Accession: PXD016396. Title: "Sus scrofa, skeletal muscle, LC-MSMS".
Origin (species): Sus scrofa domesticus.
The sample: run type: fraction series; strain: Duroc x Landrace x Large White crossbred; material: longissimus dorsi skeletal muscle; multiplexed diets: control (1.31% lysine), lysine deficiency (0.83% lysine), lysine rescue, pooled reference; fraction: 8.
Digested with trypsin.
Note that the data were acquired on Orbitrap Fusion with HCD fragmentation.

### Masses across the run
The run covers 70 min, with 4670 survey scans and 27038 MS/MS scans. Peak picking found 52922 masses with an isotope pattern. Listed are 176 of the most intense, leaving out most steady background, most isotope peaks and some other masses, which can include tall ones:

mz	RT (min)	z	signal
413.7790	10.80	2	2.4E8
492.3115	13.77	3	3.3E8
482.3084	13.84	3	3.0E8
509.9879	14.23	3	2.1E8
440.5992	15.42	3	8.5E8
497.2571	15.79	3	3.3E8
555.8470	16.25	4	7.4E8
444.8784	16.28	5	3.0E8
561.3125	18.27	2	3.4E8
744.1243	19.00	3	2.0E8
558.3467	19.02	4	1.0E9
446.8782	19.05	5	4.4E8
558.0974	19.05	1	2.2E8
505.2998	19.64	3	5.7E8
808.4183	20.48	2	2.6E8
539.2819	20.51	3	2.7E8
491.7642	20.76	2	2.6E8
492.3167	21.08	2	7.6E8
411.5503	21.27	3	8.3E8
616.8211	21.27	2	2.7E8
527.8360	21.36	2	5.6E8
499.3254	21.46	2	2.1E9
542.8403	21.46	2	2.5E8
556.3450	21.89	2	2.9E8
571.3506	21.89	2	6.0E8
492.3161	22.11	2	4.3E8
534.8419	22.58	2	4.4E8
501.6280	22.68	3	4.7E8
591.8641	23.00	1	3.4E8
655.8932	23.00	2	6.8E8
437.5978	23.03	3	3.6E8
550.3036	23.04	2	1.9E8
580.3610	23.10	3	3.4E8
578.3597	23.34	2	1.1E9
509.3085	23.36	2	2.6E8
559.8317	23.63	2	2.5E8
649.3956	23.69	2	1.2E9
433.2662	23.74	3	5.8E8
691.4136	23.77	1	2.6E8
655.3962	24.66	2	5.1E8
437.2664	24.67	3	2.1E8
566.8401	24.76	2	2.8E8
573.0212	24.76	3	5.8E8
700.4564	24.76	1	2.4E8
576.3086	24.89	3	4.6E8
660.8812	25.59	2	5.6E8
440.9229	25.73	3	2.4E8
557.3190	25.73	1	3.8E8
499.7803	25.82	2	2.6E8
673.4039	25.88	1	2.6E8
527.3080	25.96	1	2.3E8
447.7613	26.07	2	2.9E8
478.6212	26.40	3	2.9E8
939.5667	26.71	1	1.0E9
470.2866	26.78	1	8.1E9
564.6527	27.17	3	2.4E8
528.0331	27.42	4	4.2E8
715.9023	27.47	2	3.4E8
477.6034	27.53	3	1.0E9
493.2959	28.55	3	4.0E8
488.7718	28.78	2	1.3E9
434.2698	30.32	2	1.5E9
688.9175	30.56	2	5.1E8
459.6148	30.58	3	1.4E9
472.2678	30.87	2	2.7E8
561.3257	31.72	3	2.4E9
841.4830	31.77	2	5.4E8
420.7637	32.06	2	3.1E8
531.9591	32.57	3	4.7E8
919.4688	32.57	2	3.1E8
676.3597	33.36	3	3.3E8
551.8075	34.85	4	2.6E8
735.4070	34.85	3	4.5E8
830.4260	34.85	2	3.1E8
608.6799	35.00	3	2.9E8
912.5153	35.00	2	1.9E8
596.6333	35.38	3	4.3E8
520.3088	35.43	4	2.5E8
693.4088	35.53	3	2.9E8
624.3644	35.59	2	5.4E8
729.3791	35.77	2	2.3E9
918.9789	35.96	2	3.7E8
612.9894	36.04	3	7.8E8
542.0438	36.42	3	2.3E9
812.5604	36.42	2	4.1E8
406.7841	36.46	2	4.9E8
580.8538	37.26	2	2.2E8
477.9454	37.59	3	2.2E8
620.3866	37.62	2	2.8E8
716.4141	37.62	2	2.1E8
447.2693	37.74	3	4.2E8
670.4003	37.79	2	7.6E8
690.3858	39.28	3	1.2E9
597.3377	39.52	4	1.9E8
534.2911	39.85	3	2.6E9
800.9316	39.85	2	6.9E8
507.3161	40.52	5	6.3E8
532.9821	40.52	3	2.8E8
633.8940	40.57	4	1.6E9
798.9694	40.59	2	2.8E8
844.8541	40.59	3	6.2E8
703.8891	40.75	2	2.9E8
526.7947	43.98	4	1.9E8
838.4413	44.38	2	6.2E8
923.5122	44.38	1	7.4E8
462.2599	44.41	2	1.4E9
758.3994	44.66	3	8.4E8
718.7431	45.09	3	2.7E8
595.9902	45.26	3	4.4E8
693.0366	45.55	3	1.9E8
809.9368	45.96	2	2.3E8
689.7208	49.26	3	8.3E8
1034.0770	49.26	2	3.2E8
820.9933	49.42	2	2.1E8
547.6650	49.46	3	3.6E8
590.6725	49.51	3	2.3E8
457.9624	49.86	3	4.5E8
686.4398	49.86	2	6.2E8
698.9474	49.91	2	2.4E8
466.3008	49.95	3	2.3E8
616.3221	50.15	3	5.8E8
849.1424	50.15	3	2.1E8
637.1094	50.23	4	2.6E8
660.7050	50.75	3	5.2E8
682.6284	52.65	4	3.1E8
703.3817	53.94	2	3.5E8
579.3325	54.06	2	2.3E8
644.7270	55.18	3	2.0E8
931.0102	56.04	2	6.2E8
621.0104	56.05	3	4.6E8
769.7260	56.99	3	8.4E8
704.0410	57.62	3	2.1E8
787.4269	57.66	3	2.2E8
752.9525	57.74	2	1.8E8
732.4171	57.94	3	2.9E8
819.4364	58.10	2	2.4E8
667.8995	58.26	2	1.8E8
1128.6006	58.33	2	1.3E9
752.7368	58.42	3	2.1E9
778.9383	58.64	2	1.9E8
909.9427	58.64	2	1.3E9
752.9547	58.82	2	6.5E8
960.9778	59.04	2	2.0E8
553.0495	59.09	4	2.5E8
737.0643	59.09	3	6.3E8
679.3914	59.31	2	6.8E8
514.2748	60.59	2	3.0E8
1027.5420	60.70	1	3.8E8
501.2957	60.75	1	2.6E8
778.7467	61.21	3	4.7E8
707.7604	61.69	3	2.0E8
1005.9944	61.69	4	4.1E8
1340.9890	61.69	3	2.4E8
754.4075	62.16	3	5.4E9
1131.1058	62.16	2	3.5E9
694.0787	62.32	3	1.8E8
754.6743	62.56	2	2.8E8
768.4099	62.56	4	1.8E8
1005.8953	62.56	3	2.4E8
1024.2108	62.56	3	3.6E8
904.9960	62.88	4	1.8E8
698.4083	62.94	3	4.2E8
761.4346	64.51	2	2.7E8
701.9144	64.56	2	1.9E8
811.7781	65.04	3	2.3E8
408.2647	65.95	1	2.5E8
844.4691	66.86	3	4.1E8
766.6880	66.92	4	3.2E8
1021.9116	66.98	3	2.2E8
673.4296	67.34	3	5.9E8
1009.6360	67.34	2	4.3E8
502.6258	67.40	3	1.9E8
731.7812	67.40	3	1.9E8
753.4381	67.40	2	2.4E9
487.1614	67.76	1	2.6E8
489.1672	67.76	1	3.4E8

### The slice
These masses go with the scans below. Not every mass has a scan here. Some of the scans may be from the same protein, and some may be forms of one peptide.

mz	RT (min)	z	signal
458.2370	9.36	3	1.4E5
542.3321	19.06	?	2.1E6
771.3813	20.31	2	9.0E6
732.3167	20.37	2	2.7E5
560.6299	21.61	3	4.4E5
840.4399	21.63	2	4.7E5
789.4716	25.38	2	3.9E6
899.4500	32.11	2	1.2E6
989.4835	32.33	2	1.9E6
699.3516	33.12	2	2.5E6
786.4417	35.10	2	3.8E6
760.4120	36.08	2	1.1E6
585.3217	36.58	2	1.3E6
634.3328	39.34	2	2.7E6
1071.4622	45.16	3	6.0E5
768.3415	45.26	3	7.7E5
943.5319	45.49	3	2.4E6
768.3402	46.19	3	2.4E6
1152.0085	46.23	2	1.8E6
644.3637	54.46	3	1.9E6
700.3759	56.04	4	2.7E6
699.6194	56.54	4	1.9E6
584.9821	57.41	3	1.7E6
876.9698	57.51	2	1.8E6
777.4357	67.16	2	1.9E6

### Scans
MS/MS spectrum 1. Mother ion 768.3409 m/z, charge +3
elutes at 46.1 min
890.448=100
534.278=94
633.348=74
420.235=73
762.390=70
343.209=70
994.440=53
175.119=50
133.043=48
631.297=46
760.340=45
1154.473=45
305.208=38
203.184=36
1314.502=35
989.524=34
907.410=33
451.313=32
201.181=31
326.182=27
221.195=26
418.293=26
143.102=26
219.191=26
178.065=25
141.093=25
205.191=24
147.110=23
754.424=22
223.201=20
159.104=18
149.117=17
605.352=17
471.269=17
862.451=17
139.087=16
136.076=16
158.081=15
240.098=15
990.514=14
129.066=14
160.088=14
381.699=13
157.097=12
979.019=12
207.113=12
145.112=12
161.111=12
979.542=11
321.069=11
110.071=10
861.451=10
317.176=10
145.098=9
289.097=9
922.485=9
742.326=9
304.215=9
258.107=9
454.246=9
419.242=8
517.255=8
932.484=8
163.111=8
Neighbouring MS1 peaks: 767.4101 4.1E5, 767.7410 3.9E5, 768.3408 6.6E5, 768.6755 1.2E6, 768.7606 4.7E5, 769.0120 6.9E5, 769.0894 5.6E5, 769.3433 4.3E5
Call: [iTRAQ8plex]-N[Deamidated]NVEQVC[Carbamidomethyl]C[Carbamidomethyl]SFEC[Carbamidomethyl]QPAR (95%); alternatively [iTRAQ8plex]-NN[Deamidated]VEQVC[Carbamidomethyl]C[Carbamidomethyl]SFEC[Carbamidomethyl]QPAR (5%)
Ions assigned under the best match: 133.043 immonium C(cam) | 175.119 y1 | 240.098 EQ-H2O internal | 258.107 EQ internal | 289.097 C[Carbamidomethyl]Q internal | 321.069 C[Carbamidomethyl]C[Carbamidomethyl] internal | 326.182 y3-NH3 | 343.209 y3 | 420.235 b1 | 454.246 y4-NH3 | 471.269 y4 | 517.255 b2-NH3 | 534.278 b2 | 605.352 a3 | 631.297 y5 | 633.348 b3 | 742.326 y6-H2O | 760.340 y6 | 762.390 b4 | 862.451 a5 | 890.448 b5 | 907.410 y7 | 989.524 b6 | 994.440 y8 | 1154.473 y9 | 1314.502 y10

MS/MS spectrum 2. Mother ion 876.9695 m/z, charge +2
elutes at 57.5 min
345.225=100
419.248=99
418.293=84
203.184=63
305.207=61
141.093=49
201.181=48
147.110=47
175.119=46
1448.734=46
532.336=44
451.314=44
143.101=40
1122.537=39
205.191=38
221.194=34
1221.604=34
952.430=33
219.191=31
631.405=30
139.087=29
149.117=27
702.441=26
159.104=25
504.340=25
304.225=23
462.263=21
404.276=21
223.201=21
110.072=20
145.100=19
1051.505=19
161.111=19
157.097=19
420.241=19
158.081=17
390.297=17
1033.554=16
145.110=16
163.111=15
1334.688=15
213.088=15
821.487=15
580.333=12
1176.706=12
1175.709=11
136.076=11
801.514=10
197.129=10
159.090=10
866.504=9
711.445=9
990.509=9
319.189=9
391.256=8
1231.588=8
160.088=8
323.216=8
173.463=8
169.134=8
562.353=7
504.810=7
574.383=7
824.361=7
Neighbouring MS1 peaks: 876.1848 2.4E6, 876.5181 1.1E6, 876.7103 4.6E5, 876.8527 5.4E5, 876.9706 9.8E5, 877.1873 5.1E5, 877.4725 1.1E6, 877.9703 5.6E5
Call: [iTRAQ8plex]-NIVAVGAGFC[Carbamidomethyl]DGLR (99%)
Ions assigned: 175.119 y1 | 345.225 y3 | 391.256 a1 | 419.248 b1 | 504.340 a2 | 532.336 b2 | 631.405 b3 | 702.441 b4 | 801.514 b5 | 824.361 y7 | 952.430 y9 | 1051.505 y10 | 1122.537 y11 | 1221.604 y12 | 1334.688 y13 | 1448.734 b12-NH3

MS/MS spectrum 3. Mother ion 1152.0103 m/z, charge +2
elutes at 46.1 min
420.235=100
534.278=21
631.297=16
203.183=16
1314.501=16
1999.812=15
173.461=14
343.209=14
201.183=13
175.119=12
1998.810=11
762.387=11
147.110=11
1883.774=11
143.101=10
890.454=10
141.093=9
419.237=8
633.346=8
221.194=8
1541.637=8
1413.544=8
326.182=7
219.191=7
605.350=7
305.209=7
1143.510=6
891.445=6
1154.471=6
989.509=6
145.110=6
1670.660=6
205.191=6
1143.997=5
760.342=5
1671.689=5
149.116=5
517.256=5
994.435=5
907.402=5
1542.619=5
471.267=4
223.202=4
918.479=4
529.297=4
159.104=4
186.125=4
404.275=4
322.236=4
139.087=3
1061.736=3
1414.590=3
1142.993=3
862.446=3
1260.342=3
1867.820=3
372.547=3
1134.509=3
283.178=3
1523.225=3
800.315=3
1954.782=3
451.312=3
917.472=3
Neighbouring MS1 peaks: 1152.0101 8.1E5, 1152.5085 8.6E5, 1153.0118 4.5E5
The same neutral mass as scan 1, in a different charge state and at about the same time. The peaks in common include scan 1's y3, y4, y5, y6, y7, y8, y9 and y10.
Call: [iTRAQ8plex]-N[Deamidated]NVEQVC[Carbamidomethyl]C[Carbamidomethyl]SFEC[Carbamidomethyl]QPAR (99%)
Ions assigned: 175.119 y1 | 305.209 tag ion | 326.182 y3-NH3 | 343.209 y3 | 420.235 b1 | 471.267 y4 | 517.256 b2-NH3 | 534.278 b2 | 605.350 a3 | 631.297 y5 | 633.346 b3 | 760.342 y6 | 762.387 b4 | 890.454 b5 | 907.402 y7 | 989.509 b6 | 994.435 y8 | 1142.993 precursor-H2O²⁺ | 1143.510 precursor-NH3²⁺ | 1154.471 y9 | 1314.501 y10 | 1413.544 y11 | 1541.637 y12 | 1670.660 y13 | 1883.774 y15

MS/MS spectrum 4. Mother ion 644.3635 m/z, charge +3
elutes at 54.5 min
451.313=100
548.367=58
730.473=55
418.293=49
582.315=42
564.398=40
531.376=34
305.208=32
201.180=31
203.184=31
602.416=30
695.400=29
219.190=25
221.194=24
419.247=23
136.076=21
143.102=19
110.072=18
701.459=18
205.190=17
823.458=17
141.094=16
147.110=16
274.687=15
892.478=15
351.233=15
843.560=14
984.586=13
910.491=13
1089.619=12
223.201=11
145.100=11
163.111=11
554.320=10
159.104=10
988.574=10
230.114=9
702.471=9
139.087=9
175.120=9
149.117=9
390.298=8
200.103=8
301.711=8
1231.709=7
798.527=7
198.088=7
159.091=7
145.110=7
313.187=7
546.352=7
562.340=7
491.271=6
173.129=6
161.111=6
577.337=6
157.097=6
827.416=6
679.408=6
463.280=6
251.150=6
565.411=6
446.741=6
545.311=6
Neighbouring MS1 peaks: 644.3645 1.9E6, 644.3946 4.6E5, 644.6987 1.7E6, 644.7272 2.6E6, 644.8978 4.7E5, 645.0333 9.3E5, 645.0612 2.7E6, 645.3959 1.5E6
Call: [iTRAQ8plex]-NYIQSLTQMPK[iTRAQ8plex] (99%)
Ions assigned: 136.076 immonium Y | 274.687 y2²⁺ | 451.313 y1 | 548.367 y2 | 554.320 a2 | 582.315 b2 | 679.408 y3 | 695.400 b3 | 823.458 b4 | 892.478 b5-H2O | 910.491 b5
Probable second peptide in the scan: [iTRAQ8plex]-ILAQITGTEHLK[iTRAQ8plex] (3+, m/z 644.73): 531.376 b2 | 564.398 y2 | 602.416 b3 | 701.459 y3 | 730.473 b4 | 843.560 b5 | 988.574 y6 | 1089.619 y7 | 1231.709 b9

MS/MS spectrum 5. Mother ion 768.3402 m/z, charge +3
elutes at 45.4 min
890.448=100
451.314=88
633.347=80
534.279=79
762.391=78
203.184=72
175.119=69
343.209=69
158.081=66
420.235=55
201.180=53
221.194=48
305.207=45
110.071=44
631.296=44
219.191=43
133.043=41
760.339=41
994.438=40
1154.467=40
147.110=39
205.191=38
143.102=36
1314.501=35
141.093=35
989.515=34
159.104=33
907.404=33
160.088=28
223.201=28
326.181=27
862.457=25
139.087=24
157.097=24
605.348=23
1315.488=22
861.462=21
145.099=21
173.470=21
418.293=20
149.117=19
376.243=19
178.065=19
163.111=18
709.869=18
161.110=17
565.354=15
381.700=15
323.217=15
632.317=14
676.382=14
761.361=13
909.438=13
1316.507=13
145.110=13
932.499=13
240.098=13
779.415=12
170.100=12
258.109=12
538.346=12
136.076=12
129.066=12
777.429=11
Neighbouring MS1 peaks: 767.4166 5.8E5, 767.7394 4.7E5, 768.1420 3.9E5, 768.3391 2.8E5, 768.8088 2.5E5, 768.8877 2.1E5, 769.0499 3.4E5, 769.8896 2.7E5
Same precursor as scan 1. Shared peaks include that scan's y1, y3, y5, y6, y7, y8, y9 and y10.
Call: [iTRAQ8plex]-N[Deamidated]NVEQVC[Carbamidomethyl]C[Carbamidomethyl]SFEC[Carbamidomethyl]QPAR (90%); alternatively [iTRAQ8plex]-NN[Deamidated]VEQVC[Carbamidomethyl]C[Carbamidomethyl]SFEC[Carbamidomethyl]QPAR (5%)
Ions assigned under the best match: 133.043 immonium C(cam) | 175.119 y1 | 240.098 EQ-H2O internal | 258.109 EQ internal | 326.181 y3-NH3 | 343.209 y3 | 420.235 b1 | 534.279 b2 | 605.348 a3 | 631.296 y5 | 633.347 b3 | 760.339 y6 | 762.391 b4 | 862.457 a5 | 890.448 b5 | 907.404 y7 | 989.515 b6 | 994.438 y8 | 1154.467 y9 | 1314.501 y10

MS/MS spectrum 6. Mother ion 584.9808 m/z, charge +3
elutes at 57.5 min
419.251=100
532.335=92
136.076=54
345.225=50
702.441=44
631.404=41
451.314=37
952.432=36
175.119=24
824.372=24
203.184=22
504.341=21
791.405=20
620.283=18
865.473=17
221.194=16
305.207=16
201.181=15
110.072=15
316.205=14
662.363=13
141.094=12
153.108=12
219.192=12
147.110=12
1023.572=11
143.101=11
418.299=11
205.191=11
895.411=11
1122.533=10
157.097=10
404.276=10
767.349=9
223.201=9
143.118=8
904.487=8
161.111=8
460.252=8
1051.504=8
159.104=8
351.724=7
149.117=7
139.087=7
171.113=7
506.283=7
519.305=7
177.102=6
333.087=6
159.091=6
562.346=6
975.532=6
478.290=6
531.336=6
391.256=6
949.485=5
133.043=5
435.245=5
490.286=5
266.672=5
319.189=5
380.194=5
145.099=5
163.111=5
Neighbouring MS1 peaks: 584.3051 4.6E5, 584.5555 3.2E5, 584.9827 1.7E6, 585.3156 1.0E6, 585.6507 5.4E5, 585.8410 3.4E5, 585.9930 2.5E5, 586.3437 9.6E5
The same neutral mass as scan 2, in a different charge state and at about the same time. Shared peaks include scan 2's b3, b4, y1, y3, y7, y9, y10 and y11.
Call: [iTRAQ8plex]-NIVAVGAGFC[Carbamidomethyl]DGLR (99%)
Ions assigned: 133.043 immonium C(cam) | 143.118 VA-CO internal | 157.097 VG internal | 171.113 VA internal | 175.119 y1 | 333.087 C[Carbamidomethyl]DG internal | 345.225 y3 | 391.256 a1 | 419.251 b1 | 460.252 y4 | 504.341 a2 | 532.335 b2 | 620.283 y5 | 631.404 b3 | 702.441 b4 | 767.349 y6 | 824.372 y7 | 895.411 y8 | 952.432 y9 | 1051.504 y10 | 1122.533 y11

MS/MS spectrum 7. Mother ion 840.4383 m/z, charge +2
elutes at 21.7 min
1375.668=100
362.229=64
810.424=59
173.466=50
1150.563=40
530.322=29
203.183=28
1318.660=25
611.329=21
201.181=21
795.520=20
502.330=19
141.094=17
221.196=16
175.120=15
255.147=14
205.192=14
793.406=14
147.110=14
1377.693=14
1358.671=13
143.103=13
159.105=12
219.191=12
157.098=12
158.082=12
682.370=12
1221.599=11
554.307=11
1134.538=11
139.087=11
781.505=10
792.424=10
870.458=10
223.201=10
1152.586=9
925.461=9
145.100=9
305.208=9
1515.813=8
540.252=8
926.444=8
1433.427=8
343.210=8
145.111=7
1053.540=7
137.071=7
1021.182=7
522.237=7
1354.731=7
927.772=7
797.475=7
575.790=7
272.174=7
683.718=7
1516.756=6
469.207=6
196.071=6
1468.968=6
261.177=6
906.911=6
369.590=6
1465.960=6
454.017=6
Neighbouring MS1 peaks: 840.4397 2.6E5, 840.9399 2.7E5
Call: [iTRAQ8plex]-GPAPQDQAGPGGAPR (99%)
Ions assigned: 175.120 y1 | 255.147 y2-NH3 | 272.174 y2 | 343.210 y3 | 362.229 b1 | 469.207 PQDQ internal | 502.330 a3 | 530.322 b3 | 554.307 y6 | 575.790 y12²⁺ | 611.329 y7 | 682.370 y8 | 793.406 y9-NH3 | 810.424 y9 | 870.458 b6 | 925.461 y10 | 1150.563 y12 | 1221.599 y13 | 1318.660 y14

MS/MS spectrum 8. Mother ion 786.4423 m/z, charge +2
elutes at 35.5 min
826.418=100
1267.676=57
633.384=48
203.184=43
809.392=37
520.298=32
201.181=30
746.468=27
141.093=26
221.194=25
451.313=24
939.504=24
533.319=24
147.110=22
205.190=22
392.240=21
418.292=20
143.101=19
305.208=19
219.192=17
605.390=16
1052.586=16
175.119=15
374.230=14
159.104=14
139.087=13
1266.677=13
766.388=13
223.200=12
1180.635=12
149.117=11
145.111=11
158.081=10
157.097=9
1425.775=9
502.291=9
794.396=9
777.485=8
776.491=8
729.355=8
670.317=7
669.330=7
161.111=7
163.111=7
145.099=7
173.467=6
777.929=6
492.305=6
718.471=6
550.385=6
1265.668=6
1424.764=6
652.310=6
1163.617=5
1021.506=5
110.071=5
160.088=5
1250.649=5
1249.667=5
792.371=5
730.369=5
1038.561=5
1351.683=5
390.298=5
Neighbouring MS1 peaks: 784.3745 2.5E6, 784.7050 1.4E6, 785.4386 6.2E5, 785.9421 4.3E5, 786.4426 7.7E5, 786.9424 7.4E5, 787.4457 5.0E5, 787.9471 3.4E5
Call: [iTRAQ8plex]-SQLLPPTQNNR (99%)
Ions assigned: 175.119 y1 | 392.240 b1 | 492.305 a2 | 502.291 b2-H2O | 520.298 b2 | 605.390 a3 | 633.384 b3 | 718.471 a4 | 729.355 y6 | 746.468 b4 | 777.929 precursor-NH3²⁺ | 809.392 y7-NH3 | 826.418 y7 | 939.504 y8 | 1052.586 y9 | 1163.617 y10-NH3 | 1180.635 y10 | 1266.677 b9-NH3

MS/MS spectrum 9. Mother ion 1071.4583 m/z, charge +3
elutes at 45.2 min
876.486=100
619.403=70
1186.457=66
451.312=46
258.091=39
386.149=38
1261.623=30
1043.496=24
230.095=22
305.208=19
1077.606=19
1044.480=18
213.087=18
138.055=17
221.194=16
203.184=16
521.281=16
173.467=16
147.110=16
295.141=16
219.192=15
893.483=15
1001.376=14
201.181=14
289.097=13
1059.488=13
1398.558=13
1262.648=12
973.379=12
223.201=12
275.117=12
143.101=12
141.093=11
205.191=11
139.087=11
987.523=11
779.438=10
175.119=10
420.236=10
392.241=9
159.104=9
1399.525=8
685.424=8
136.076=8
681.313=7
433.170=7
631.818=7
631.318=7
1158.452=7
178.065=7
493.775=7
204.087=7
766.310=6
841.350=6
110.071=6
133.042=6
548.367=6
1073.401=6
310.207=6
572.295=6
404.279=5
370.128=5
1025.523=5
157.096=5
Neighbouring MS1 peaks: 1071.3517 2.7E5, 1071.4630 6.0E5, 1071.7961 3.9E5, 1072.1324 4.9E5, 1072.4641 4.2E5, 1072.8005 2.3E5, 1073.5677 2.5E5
Call: [iTRAQ8plex]-SEC[Carbamidomethyl]C[Carbamidomethyl]C[Carbamidomethyl]ANPDYGFGEPC[Carbamidomethyl]QPC[Carbamidomethyl]PAK[iTRAQ8plex] (99%)
Ions assigned: 133.042 immonium C(cam) | 136.076 immonium Y | 213.087 PD internal | 230.095 PC[Carbamidomethyl]-CO internal | 258.091 PC[Carbamidomethyl] internal | 289.097 C[Carbamidomethyl]Q internal | 310.207 y3²⁺ | 386.149 PC[Carbamidomethyl]Q internal | 392.241 b1 | 433.170 PDYG internal | 451.312 y1 | 521.281 b2 | 619.403 y3 | 631.318 y8²⁺ | 631.818 y8²⁺ iso1 | 681.313 b3 | 779.438 y4 | 841.350 b4 | 876.486 y5 | 973.379 a5 | 987.523 y6-NH3 | 1001.376 b5 | 1158.452 a7 | 1186.457 b7 | 1261.623 y8 | 1398.558 b9

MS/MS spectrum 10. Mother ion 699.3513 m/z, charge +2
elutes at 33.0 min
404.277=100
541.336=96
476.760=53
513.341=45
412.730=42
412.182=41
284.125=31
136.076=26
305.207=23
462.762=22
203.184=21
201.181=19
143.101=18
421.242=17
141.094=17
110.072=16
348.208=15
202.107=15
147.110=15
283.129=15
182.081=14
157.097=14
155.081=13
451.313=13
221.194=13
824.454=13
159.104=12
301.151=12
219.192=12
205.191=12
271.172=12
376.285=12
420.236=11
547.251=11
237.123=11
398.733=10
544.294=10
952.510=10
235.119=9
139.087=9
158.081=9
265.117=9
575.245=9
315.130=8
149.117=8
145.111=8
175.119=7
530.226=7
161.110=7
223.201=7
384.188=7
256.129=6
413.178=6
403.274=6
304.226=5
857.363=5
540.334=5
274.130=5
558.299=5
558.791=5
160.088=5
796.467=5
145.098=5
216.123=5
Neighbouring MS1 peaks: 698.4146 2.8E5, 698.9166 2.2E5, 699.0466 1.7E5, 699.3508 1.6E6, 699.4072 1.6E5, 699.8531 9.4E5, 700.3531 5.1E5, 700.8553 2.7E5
Call: [iTRAQ8plex]-VHPGEQYTY (99%)
Ions assigned: 110.072 immonium H | 136.076 immonium Y | 155.081 PG internal | 182.081 y1 | 235.119 HP internal | 265.117 y2-H2O | 283.129 y2 | 284.125 PGE internal | 315.130 GEQ internal | 348.208 b4²⁺ | 376.285 a1 | 404.277 b1 | 412.182 PGEQ internal | 412.730 b5²⁺ | 476.760 b6²⁺ | 513.341 a2 | 541.336 b2 | 558.299 b7²⁺ | 575.245 PGEQY internal | 824.454 b5 | 857.363 y7 | 952.510 b6

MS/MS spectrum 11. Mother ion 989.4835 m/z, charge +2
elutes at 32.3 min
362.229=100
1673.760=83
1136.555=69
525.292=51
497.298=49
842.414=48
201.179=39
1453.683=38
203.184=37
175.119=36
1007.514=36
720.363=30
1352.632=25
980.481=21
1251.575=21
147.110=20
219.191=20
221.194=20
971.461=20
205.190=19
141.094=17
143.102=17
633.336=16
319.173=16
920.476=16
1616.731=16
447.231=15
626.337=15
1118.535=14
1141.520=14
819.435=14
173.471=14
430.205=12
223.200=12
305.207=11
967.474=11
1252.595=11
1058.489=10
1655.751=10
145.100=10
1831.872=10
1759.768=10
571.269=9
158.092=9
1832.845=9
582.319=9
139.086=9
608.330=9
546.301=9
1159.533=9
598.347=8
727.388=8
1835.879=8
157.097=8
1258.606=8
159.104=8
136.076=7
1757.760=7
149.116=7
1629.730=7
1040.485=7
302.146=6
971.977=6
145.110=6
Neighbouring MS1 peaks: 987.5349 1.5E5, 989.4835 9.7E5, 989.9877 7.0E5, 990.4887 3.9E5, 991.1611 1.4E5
Call: [iTRAQ8plex]-GYTTDESTVSSVQGSR (99%)
Ions assigned: 136.076 immonium Y | 158.092 y1-NH3 | 175.119 y1 | 302.146 y3-NH3 | 319.173 y3 | 362.229 b1 | 430.205 y4-NH3 | 447.231 y4 | 497.298 a2 | 525.292 b2 | 546.301 y5 | 598.347 a3 | 608.330 b3-H2O | 626.337 b3 | 633.336 y6 | 720.363 y7 | 727.388 b4 | 819.435 y8 | 842.414 b5 | 920.476 y9 | 971.461 b6 | 980.481 precursor-H2O²⁺ | 1007.514 y10 | 1040.485 b7-H2O | 1058.489 b7 | 1118.535 y11-H2O | 1136.555 y11 | 1141.520 b8-H2O | 1159.533 b8 | 1251.575 y12 | 1258.606 b9 | 1352.632 y13 | 1453.683 y14 | 1616.731 y15

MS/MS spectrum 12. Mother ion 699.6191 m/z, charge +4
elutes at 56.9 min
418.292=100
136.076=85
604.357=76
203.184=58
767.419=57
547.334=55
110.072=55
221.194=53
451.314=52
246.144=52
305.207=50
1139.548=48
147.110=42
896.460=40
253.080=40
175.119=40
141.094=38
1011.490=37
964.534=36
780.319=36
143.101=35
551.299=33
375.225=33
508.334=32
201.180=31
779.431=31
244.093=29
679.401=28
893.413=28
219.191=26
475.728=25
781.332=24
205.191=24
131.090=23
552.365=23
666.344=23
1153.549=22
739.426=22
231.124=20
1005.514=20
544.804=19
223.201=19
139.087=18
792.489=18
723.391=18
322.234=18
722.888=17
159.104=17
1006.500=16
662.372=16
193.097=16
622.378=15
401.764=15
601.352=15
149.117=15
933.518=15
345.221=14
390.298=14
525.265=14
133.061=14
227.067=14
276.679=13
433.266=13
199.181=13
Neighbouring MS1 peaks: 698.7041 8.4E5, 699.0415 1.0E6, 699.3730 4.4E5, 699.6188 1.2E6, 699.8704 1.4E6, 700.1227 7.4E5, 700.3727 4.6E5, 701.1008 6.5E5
Call: [iTRAQ8plex]-IEGYEDQVLITEHGDLGNGK[iTRAQ8plex] (99%)
Ions assigned: 110.072 immonium H | 136.076 immonium Y | 244.093 DQ internal | 390.298 a1 | 418.292 b1 | 451.314 y1 | 508.334 y2 | 547.334 b2 | 551.299 y8²⁺ | 604.357 b3 | 622.378 y3 | 662.372 y4-NH3 | 666.344 y10²⁺ | 679.401 y4 | 722.888 y11²⁺ | 723.391 y11²⁺ iso1 | 739.426 a4 | 767.419 b4 | 779.431 y12²⁺ | 792.489 y5 | 896.460 b5 | 964.534 y7 | 1006.500 y16-NH3²⁺ | 1011.490 b6 | 1139.548 b7

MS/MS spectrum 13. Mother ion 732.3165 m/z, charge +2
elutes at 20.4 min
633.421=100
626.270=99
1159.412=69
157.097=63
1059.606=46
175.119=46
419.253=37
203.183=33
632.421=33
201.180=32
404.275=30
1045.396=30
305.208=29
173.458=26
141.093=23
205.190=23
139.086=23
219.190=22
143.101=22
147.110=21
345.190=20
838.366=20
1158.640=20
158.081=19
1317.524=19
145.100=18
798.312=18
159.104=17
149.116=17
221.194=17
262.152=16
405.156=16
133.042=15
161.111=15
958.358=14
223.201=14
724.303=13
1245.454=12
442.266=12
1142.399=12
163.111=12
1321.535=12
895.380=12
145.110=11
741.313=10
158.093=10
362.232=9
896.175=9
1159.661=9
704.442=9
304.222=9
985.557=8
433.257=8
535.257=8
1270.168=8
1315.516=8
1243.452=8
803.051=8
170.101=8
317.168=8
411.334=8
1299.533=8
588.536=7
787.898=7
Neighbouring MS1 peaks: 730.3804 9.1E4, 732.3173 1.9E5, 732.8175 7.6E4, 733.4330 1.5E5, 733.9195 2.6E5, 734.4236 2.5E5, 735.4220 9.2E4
Call: [iTRAQ8plex]-NSC[Carbamidomethyl]GDGFC[Carbamidomethyl]SR (99%)
Ions assigned: 133.042 immonium C(cam) | 158.093 y1-NH3 | 175.119 y1 | 262.152 y2 | 405.156 y3-NH3 | 419.253 b1 | 626.270 y5 | 741.313 y6 | 798.312 y7 | 838.366 b5 | 895.380 b6 | 958.358 y8 | 1045.396 y9

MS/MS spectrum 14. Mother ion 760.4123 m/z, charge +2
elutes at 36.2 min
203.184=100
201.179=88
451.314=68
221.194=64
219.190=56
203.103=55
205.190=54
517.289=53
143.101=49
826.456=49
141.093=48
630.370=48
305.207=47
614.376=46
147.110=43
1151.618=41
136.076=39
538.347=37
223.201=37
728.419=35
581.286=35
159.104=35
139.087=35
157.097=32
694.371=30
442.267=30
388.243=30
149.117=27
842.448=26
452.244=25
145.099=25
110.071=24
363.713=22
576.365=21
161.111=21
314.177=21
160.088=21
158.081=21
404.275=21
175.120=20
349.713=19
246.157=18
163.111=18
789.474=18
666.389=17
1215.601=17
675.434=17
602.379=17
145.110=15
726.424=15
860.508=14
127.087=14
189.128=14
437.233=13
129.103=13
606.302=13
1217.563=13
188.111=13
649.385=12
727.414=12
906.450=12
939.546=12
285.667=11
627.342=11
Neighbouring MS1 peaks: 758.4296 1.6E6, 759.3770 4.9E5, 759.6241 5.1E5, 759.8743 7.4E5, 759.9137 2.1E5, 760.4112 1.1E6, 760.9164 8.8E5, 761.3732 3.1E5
Call: [iTRAQ8plex]-M[Oxidation]ELPDYK[iTRAQ8plex] (98%)
Ions assigned: 136.076 immonium Y | 451.314 y1 | 452.244 b1 | 517.289 b2-CH4SO | 581.286 b2 | 614.376 y2 | 630.370 b3-CH4SO | 694.371 b3 | 728.419 precursor-CH4SO²⁺ | 826.456 y4 | 842.448 b5-CH4SO | 906.450 b5 | 939.546 y5

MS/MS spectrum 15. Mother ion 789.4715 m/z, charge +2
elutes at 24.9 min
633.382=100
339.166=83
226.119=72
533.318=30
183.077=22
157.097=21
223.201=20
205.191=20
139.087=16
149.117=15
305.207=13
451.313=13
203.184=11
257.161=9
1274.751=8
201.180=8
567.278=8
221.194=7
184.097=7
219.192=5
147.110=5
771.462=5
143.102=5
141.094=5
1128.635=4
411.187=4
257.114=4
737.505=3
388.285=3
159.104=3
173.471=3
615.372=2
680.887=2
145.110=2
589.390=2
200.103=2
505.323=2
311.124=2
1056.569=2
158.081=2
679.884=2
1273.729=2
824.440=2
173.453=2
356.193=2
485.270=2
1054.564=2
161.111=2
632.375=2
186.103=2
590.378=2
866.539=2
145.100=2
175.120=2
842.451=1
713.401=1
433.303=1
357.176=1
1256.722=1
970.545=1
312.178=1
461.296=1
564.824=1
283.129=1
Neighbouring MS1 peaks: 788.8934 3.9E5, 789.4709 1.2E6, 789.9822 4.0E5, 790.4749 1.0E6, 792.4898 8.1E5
Call: unknown

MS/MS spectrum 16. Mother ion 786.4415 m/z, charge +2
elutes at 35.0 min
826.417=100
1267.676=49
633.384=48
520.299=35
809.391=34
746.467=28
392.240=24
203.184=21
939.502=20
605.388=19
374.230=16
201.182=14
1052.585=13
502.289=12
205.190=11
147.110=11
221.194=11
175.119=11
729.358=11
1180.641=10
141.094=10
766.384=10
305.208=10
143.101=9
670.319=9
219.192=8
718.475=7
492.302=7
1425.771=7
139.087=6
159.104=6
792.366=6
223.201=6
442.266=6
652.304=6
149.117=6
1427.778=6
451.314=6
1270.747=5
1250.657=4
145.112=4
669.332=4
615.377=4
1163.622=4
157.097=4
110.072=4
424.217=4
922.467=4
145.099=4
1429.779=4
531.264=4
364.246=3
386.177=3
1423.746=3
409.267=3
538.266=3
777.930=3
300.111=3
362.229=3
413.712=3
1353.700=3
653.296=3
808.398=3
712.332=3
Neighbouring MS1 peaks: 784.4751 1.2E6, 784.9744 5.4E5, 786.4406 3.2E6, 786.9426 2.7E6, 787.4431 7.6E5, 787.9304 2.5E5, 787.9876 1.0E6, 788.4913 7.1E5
Same precursor as scan 8. The peaks in common include that scan's b3, b4, y1, y6, y7, y8, y9 and y10.
Call: [iTRAQ8plex]-SQLLPPTQNNR (99%)
Ions assigned: 175.119 y1 | 364.246 a1 | 386.177 y3-NH3 | 392.240 b1 | 413.712 y7²⁺ | 424.217 PPTQ internal | 492.302 a2 | 502.289 b2-H2O | 520.299 b2 | 531.264 y4 | 538.266 PPTQN internal | 605.388 a3 | 615.377 b3-H2O | 633.384 b3 | 652.304 PPTQNN internal | 712.332 y6-NH3 | 718.475 a4 | 729.358 y6 | 746.467 b4 | 777.930 precursor-NH3²⁺ | 808.398 y7-H2O | 809.391 y7-NH3 | 826.417 y7 | 922.467 y8-NH3 | 939.502 y8 | 1052.585 y9 | 1163.622 y10-NH3 | 1180.641 y10

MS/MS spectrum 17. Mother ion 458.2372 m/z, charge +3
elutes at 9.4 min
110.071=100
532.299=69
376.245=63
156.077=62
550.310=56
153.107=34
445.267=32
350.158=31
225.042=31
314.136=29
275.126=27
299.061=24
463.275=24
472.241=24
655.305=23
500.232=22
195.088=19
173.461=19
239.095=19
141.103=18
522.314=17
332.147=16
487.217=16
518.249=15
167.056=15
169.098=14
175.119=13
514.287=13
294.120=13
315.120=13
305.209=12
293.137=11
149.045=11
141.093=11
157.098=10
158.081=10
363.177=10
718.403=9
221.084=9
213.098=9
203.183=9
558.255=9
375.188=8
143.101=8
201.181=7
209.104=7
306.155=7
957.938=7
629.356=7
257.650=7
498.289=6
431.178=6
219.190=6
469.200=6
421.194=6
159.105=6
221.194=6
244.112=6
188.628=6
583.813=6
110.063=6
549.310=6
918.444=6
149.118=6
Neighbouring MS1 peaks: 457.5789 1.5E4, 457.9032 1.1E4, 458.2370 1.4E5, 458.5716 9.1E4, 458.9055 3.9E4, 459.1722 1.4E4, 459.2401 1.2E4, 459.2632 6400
Call: [iTRAQ8plex]-ASSPAPAHGHH (99%)
Ions assigned: 110.071 immonium H | 141.103 PA-CO internal | 156.077 y1 | 169.098 PA internal | 195.088 HG internal | 209.104 AH internal | 244.112 y4²⁺ | 275.126 y2-H2O | 293.137 y2 | 306.155 PAH internal | 332.147 y3-H2O | 350.158 y3 | 363.177 PAHG internal | 376.245 b1 | 445.267 b2-H2O | 463.275 b2 | 487.217 y4 | 522.314 a3 | 532.299 b3-H2O | 550.310 b3 | 558.255 y5 | 629.356 b4-H2O | 655.305 y6 | 718.403 b5

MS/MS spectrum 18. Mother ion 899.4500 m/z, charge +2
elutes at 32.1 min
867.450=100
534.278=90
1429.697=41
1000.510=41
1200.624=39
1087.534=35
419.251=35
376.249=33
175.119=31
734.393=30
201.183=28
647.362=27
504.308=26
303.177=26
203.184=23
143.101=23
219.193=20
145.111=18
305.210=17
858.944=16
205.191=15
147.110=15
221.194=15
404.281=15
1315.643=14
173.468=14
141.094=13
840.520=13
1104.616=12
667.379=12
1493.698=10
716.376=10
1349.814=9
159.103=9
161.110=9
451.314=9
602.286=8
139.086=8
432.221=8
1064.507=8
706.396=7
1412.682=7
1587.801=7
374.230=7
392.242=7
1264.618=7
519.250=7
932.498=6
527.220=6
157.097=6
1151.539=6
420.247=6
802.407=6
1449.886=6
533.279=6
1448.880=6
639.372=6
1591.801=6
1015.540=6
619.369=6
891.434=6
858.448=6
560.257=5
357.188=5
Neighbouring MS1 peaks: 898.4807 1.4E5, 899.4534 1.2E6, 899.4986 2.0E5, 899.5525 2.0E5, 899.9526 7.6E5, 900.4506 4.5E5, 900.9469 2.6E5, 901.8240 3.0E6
Call: [iTRAQ8plex]-NDLSPTTVM[Oxidation]SEGAR (99%)
Ions assigned: 175.119 y1 | 303.177 y3 | 305.210 tag ion | 419.251 b1 | 432.221 y4 | 519.250 y5 | 534.278 b2 | 602.286 y6-CH4SO | 619.369 a3 | 647.362 b3 | 716.376 b4-H2O | 734.393 b4 | 802.407 y8-CH4SO | 867.450 precursor-CH4SO²⁺ | 932.498 b6 | 1000.510 y10-CH4SO | 1015.540 b7-H2O | 1064.507 y10 | 1087.534 y11-CH4SO | 1151.539 y11 | 1200.624 y12-CH4SO | 1264.618 y12 | 1315.643 y13-CH4SO

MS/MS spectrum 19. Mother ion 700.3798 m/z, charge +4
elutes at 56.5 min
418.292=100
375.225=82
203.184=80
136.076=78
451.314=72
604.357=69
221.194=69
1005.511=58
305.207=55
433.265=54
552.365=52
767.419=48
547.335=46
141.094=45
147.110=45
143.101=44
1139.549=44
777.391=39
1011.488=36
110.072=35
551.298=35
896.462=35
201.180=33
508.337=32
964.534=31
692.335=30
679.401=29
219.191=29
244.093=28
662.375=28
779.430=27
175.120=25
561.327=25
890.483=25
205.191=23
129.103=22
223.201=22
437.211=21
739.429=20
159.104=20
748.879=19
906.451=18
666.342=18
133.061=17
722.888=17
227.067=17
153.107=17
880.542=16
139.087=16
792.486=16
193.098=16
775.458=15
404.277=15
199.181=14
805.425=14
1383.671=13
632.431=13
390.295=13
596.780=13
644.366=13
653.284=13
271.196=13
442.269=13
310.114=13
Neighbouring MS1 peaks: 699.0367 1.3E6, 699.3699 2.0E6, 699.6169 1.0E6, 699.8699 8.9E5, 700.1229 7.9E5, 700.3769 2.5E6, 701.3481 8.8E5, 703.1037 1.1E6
Call: [iTRAQ8plex]-IEGYEDQVLITEHGDLGNGK[iTRAQ8plex] selected as M+3 (90%)
Ions assigned: 110.072 immonium H | 136.076 immonium Y | 244.093 DQ internal | 310.114 HGD internal | 390.295 a1 | 418.292 b1 | 451.314 y1 | 508.337 y2 | 547.335 b2 | 551.298 y8²⁺ | 604.357 b3 | 662.375 y4-NH3 | 666.342 y10²⁺ | 679.401 y4 | 722.888 y11²⁺ | 739.429 a4 | 767.419 b4 | 775.458 y5-NH3 | 779.430 y12²⁺ | 792.486 y5 | 890.483 y6-NH3 | 896.462 b5 | 964.534 y7 | 1011.488 b6 | 1139.549 b7

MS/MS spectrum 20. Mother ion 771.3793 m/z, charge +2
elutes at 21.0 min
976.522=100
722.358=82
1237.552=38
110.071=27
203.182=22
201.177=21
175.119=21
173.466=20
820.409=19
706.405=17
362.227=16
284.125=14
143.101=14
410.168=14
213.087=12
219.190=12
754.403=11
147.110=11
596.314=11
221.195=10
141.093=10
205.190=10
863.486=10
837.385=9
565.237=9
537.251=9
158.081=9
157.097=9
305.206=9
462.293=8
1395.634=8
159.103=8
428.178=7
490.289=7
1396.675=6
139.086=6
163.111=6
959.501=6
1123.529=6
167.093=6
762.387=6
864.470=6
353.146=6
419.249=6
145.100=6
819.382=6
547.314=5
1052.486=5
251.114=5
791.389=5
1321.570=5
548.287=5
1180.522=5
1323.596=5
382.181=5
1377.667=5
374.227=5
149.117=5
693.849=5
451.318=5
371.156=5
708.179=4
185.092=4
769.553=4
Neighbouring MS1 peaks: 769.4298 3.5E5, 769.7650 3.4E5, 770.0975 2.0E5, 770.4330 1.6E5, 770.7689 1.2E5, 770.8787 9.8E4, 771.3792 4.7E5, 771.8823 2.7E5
Call: [iTRAQ8plex]-GGAGGTDGQGGTFR (99%)
Ions assigned: 175.119 y1 | 419.249 b2 | 462.293 a3 | 490.289 b3 | 547.314 b4 | 722.358 y7 | 762.387 precursor-H2O²⁺ | 819.382 y8-H2O | 820.409 b7 | 837.385 y8 | 1052.486 y11 | 1123.529 y12 | 1180.522 y13

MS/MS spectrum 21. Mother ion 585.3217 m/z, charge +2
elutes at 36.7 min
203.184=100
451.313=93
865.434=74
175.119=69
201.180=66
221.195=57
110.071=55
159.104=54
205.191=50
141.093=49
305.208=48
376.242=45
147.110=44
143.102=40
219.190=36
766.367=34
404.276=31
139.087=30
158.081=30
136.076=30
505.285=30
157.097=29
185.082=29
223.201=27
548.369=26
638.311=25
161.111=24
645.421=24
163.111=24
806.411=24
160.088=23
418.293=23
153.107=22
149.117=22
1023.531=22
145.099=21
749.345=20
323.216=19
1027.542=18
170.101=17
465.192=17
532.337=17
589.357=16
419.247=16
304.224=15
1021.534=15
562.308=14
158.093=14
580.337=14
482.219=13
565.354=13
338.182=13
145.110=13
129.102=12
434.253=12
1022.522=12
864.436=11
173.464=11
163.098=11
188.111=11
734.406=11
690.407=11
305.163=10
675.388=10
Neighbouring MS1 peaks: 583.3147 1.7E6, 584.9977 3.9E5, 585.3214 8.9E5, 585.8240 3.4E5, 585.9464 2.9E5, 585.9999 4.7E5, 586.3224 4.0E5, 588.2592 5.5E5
Call: [iTRAQ8plex]-VQGVC[Carbamidomethyl]FR (90%)
Ions assigned: 158.093 y1-NH3 | 175.119 y1 | 305.163 y2-NH3 | 404.276 b1 | 465.192 y3-NH3 | 482.219 y3 | 532.337 b2 | 589.357 b3 | 638.311 y5 | 749.345 y6-NH3 | 766.367 y6

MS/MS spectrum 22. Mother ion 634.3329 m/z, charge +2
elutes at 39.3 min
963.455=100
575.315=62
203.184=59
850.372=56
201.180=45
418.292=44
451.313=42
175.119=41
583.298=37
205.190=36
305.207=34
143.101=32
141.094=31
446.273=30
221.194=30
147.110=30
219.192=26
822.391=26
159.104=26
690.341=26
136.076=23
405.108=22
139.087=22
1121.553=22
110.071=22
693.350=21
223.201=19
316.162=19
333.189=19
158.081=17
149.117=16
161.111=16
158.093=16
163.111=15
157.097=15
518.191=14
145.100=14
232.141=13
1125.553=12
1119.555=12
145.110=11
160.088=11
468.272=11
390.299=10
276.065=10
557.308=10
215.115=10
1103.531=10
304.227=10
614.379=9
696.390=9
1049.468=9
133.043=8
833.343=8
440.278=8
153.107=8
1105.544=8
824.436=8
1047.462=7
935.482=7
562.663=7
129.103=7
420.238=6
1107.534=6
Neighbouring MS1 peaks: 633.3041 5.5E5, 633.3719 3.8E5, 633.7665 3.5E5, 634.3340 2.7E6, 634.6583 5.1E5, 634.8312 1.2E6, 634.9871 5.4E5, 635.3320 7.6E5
Call: [iTRAQ8plex]-IC[Carbamidomethyl]DEITGR (99%)
Ions assigned: 133.043 immonium C(cam) | 158.093 y1-NH3 | 175.119 y1 | 215.115 y2-NH3 | 232.141 y2 | 316.162 y3-NH3 | 333.189 y3 | 390.299 a1 | 405.108 C[Carbamidomethyl]DE internal | 446.273 y4 | 518.191 C[Carbamidomethyl]DEI internal | 557.308 y5-H2O | 575.315 y5 | 690.341 y6 | 693.350 b3 | 822.391 b4 | 833.343 y7-NH3 | 850.372 y7 | 935.482 b5

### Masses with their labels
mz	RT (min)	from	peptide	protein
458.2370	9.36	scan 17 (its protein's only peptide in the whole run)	[iTRAQ8plex]-ASSPAPAHGHH	ATP5MJ (rests on one peptide)
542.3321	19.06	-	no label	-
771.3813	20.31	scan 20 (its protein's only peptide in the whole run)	[iTRAQ8plex]-GGAGGTDGQGGTFR	DNAJB4 (rests on one peptide)
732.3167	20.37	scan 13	[iTRAQ8plex]-NSC[Carbamidomethyl]GDGFC[Carbamidomethyl]SR	Fibrillin-2 (A0A8D1AIW6)
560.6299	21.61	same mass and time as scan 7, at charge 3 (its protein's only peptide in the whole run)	[iTRAQ8plex]-GPAPQDQAGPGGAPR	Cleft lip and palate transmembrane protein 1 (A0A8D0W947) (rests on one peptide)
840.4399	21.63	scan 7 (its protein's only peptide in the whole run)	[iTRAQ8plex]-GPAPQDQAGPGGAPR	Cleft lip and palate transmembrane protein 1 (A0A8D0W947) (rests on one peptide)
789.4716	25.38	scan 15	no label	-
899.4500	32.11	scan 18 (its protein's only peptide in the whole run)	[iTRAQ8plex]-NDLSPTTVM[Oxidation]SEGAR	BLVRB (rests on one peptide)
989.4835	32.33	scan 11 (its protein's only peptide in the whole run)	[iTRAQ8plex]-GYTTDESTVSSVQGSR	FXR1 (rests on one peptide)
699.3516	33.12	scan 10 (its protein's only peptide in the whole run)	[iTRAQ8plex]-VHPGEQYTY	Ceruloplasmin (I3VKE6) (rests on one peptide)
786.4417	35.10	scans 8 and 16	[iTRAQ8plex]-SQLLPPTQNNR	Collagen alpha-1(VI) chain (A0A480QX91)
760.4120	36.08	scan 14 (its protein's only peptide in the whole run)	[iTRAQ8plex]-M[Oxidation]ELPDYK[iTRAQ8plex]	NDUFB3 (rests on one peptide)
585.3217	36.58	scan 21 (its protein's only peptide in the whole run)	[iTRAQ8plex]-VQGVC[Carbamidomethyl]FR	ACYP2 (rests on one peptide)
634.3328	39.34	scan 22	[iTRAQ8plex]-IC[Carbamidomethyl]DEITGR	GPD1L
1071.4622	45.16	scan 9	[iTRAQ8plex]-SEC[Carbamidomethyl]C[Carbamidomethyl]C[Carbamidomethyl]ANPDYGFGEPC[Carbamidomethyl]QPC[Carbamidomethyl]PAK[iTRAQ8plex]	Fibrillin-2 (A0A8D1AIW6)
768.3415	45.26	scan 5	[iTRAQ8plex]-N[Deamidated]NVEQVC[Carbamidomethyl]C[Carbamidomethyl]SFEC[Carbamidomethyl]QPAR (site uncertain)	Collagen alpha-1(VI) chain (A0A480QX91)
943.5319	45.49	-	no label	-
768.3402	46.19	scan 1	[iTRAQ8plex]-N[Deamidated]NVEQVC[Carbamidomethyl]C[Carbamidomethyl]SFEC[Carbamidomethyl]QPAR (site uncertain)	Collagen alpha-1(VI) chain (A0A480QX91)
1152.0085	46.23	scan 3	[iTRAQ8plex]-N[Deamidated]NVEQVC[Carbamidomethyl]C[Carbamidomethyl]SFEC[Carbamidomethyl]QPAR	Collagen alpha-1(VI) chain (A0A480QX91)
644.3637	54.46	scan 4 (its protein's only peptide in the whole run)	[iTRAQ8plex]-NYIQSLTQMPK[iTRAQ8plex]	MAPK14 (rests on one peptide)
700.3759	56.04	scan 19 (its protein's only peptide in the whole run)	[iTRAQ8plex]-IEGYEDQVLITEHGDLGNGK[iTRAQ8plex] selected as M+3	CAPZA2 (rests on one peptide)
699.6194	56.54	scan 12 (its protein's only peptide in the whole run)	[iTRAQ8plex]-IEGYEDQVLITEHGDLGNGK[iTRAQ8plex]	CAPZA2 (rests on one peptide)
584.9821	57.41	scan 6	[iTRAQ8plex]-NIVAVGAGFC[Carbamidomethyl]DGLR	GPD1L
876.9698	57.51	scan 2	[iTRAQ8plex]-NIVAVGAGFC[Carbamidomethyl]DGLR	GPD1L
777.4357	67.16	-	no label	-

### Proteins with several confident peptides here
- Scans 1, 3, 5, 8 and 16: 2 peptides of Collagen alpha-1(VI) chain (A0A480QX91). These scans cover residues 241-256 and 834-844 of its 1149 residues.
- Scans 2, 6 and 22: 2 peptides of Glycerol-3-phosphate dehydrogenase [NAD(+)] (GPD1L, A0A8D1BRW0). These scans cover residues 132-139 and 236-249 of its 380 residues.
- Scans 9 and 13: 2 peptides of Fibrillin-2 (A0A8D1AIW6). These scans cover residues 117-126 and 726-747 of its 2912 residues.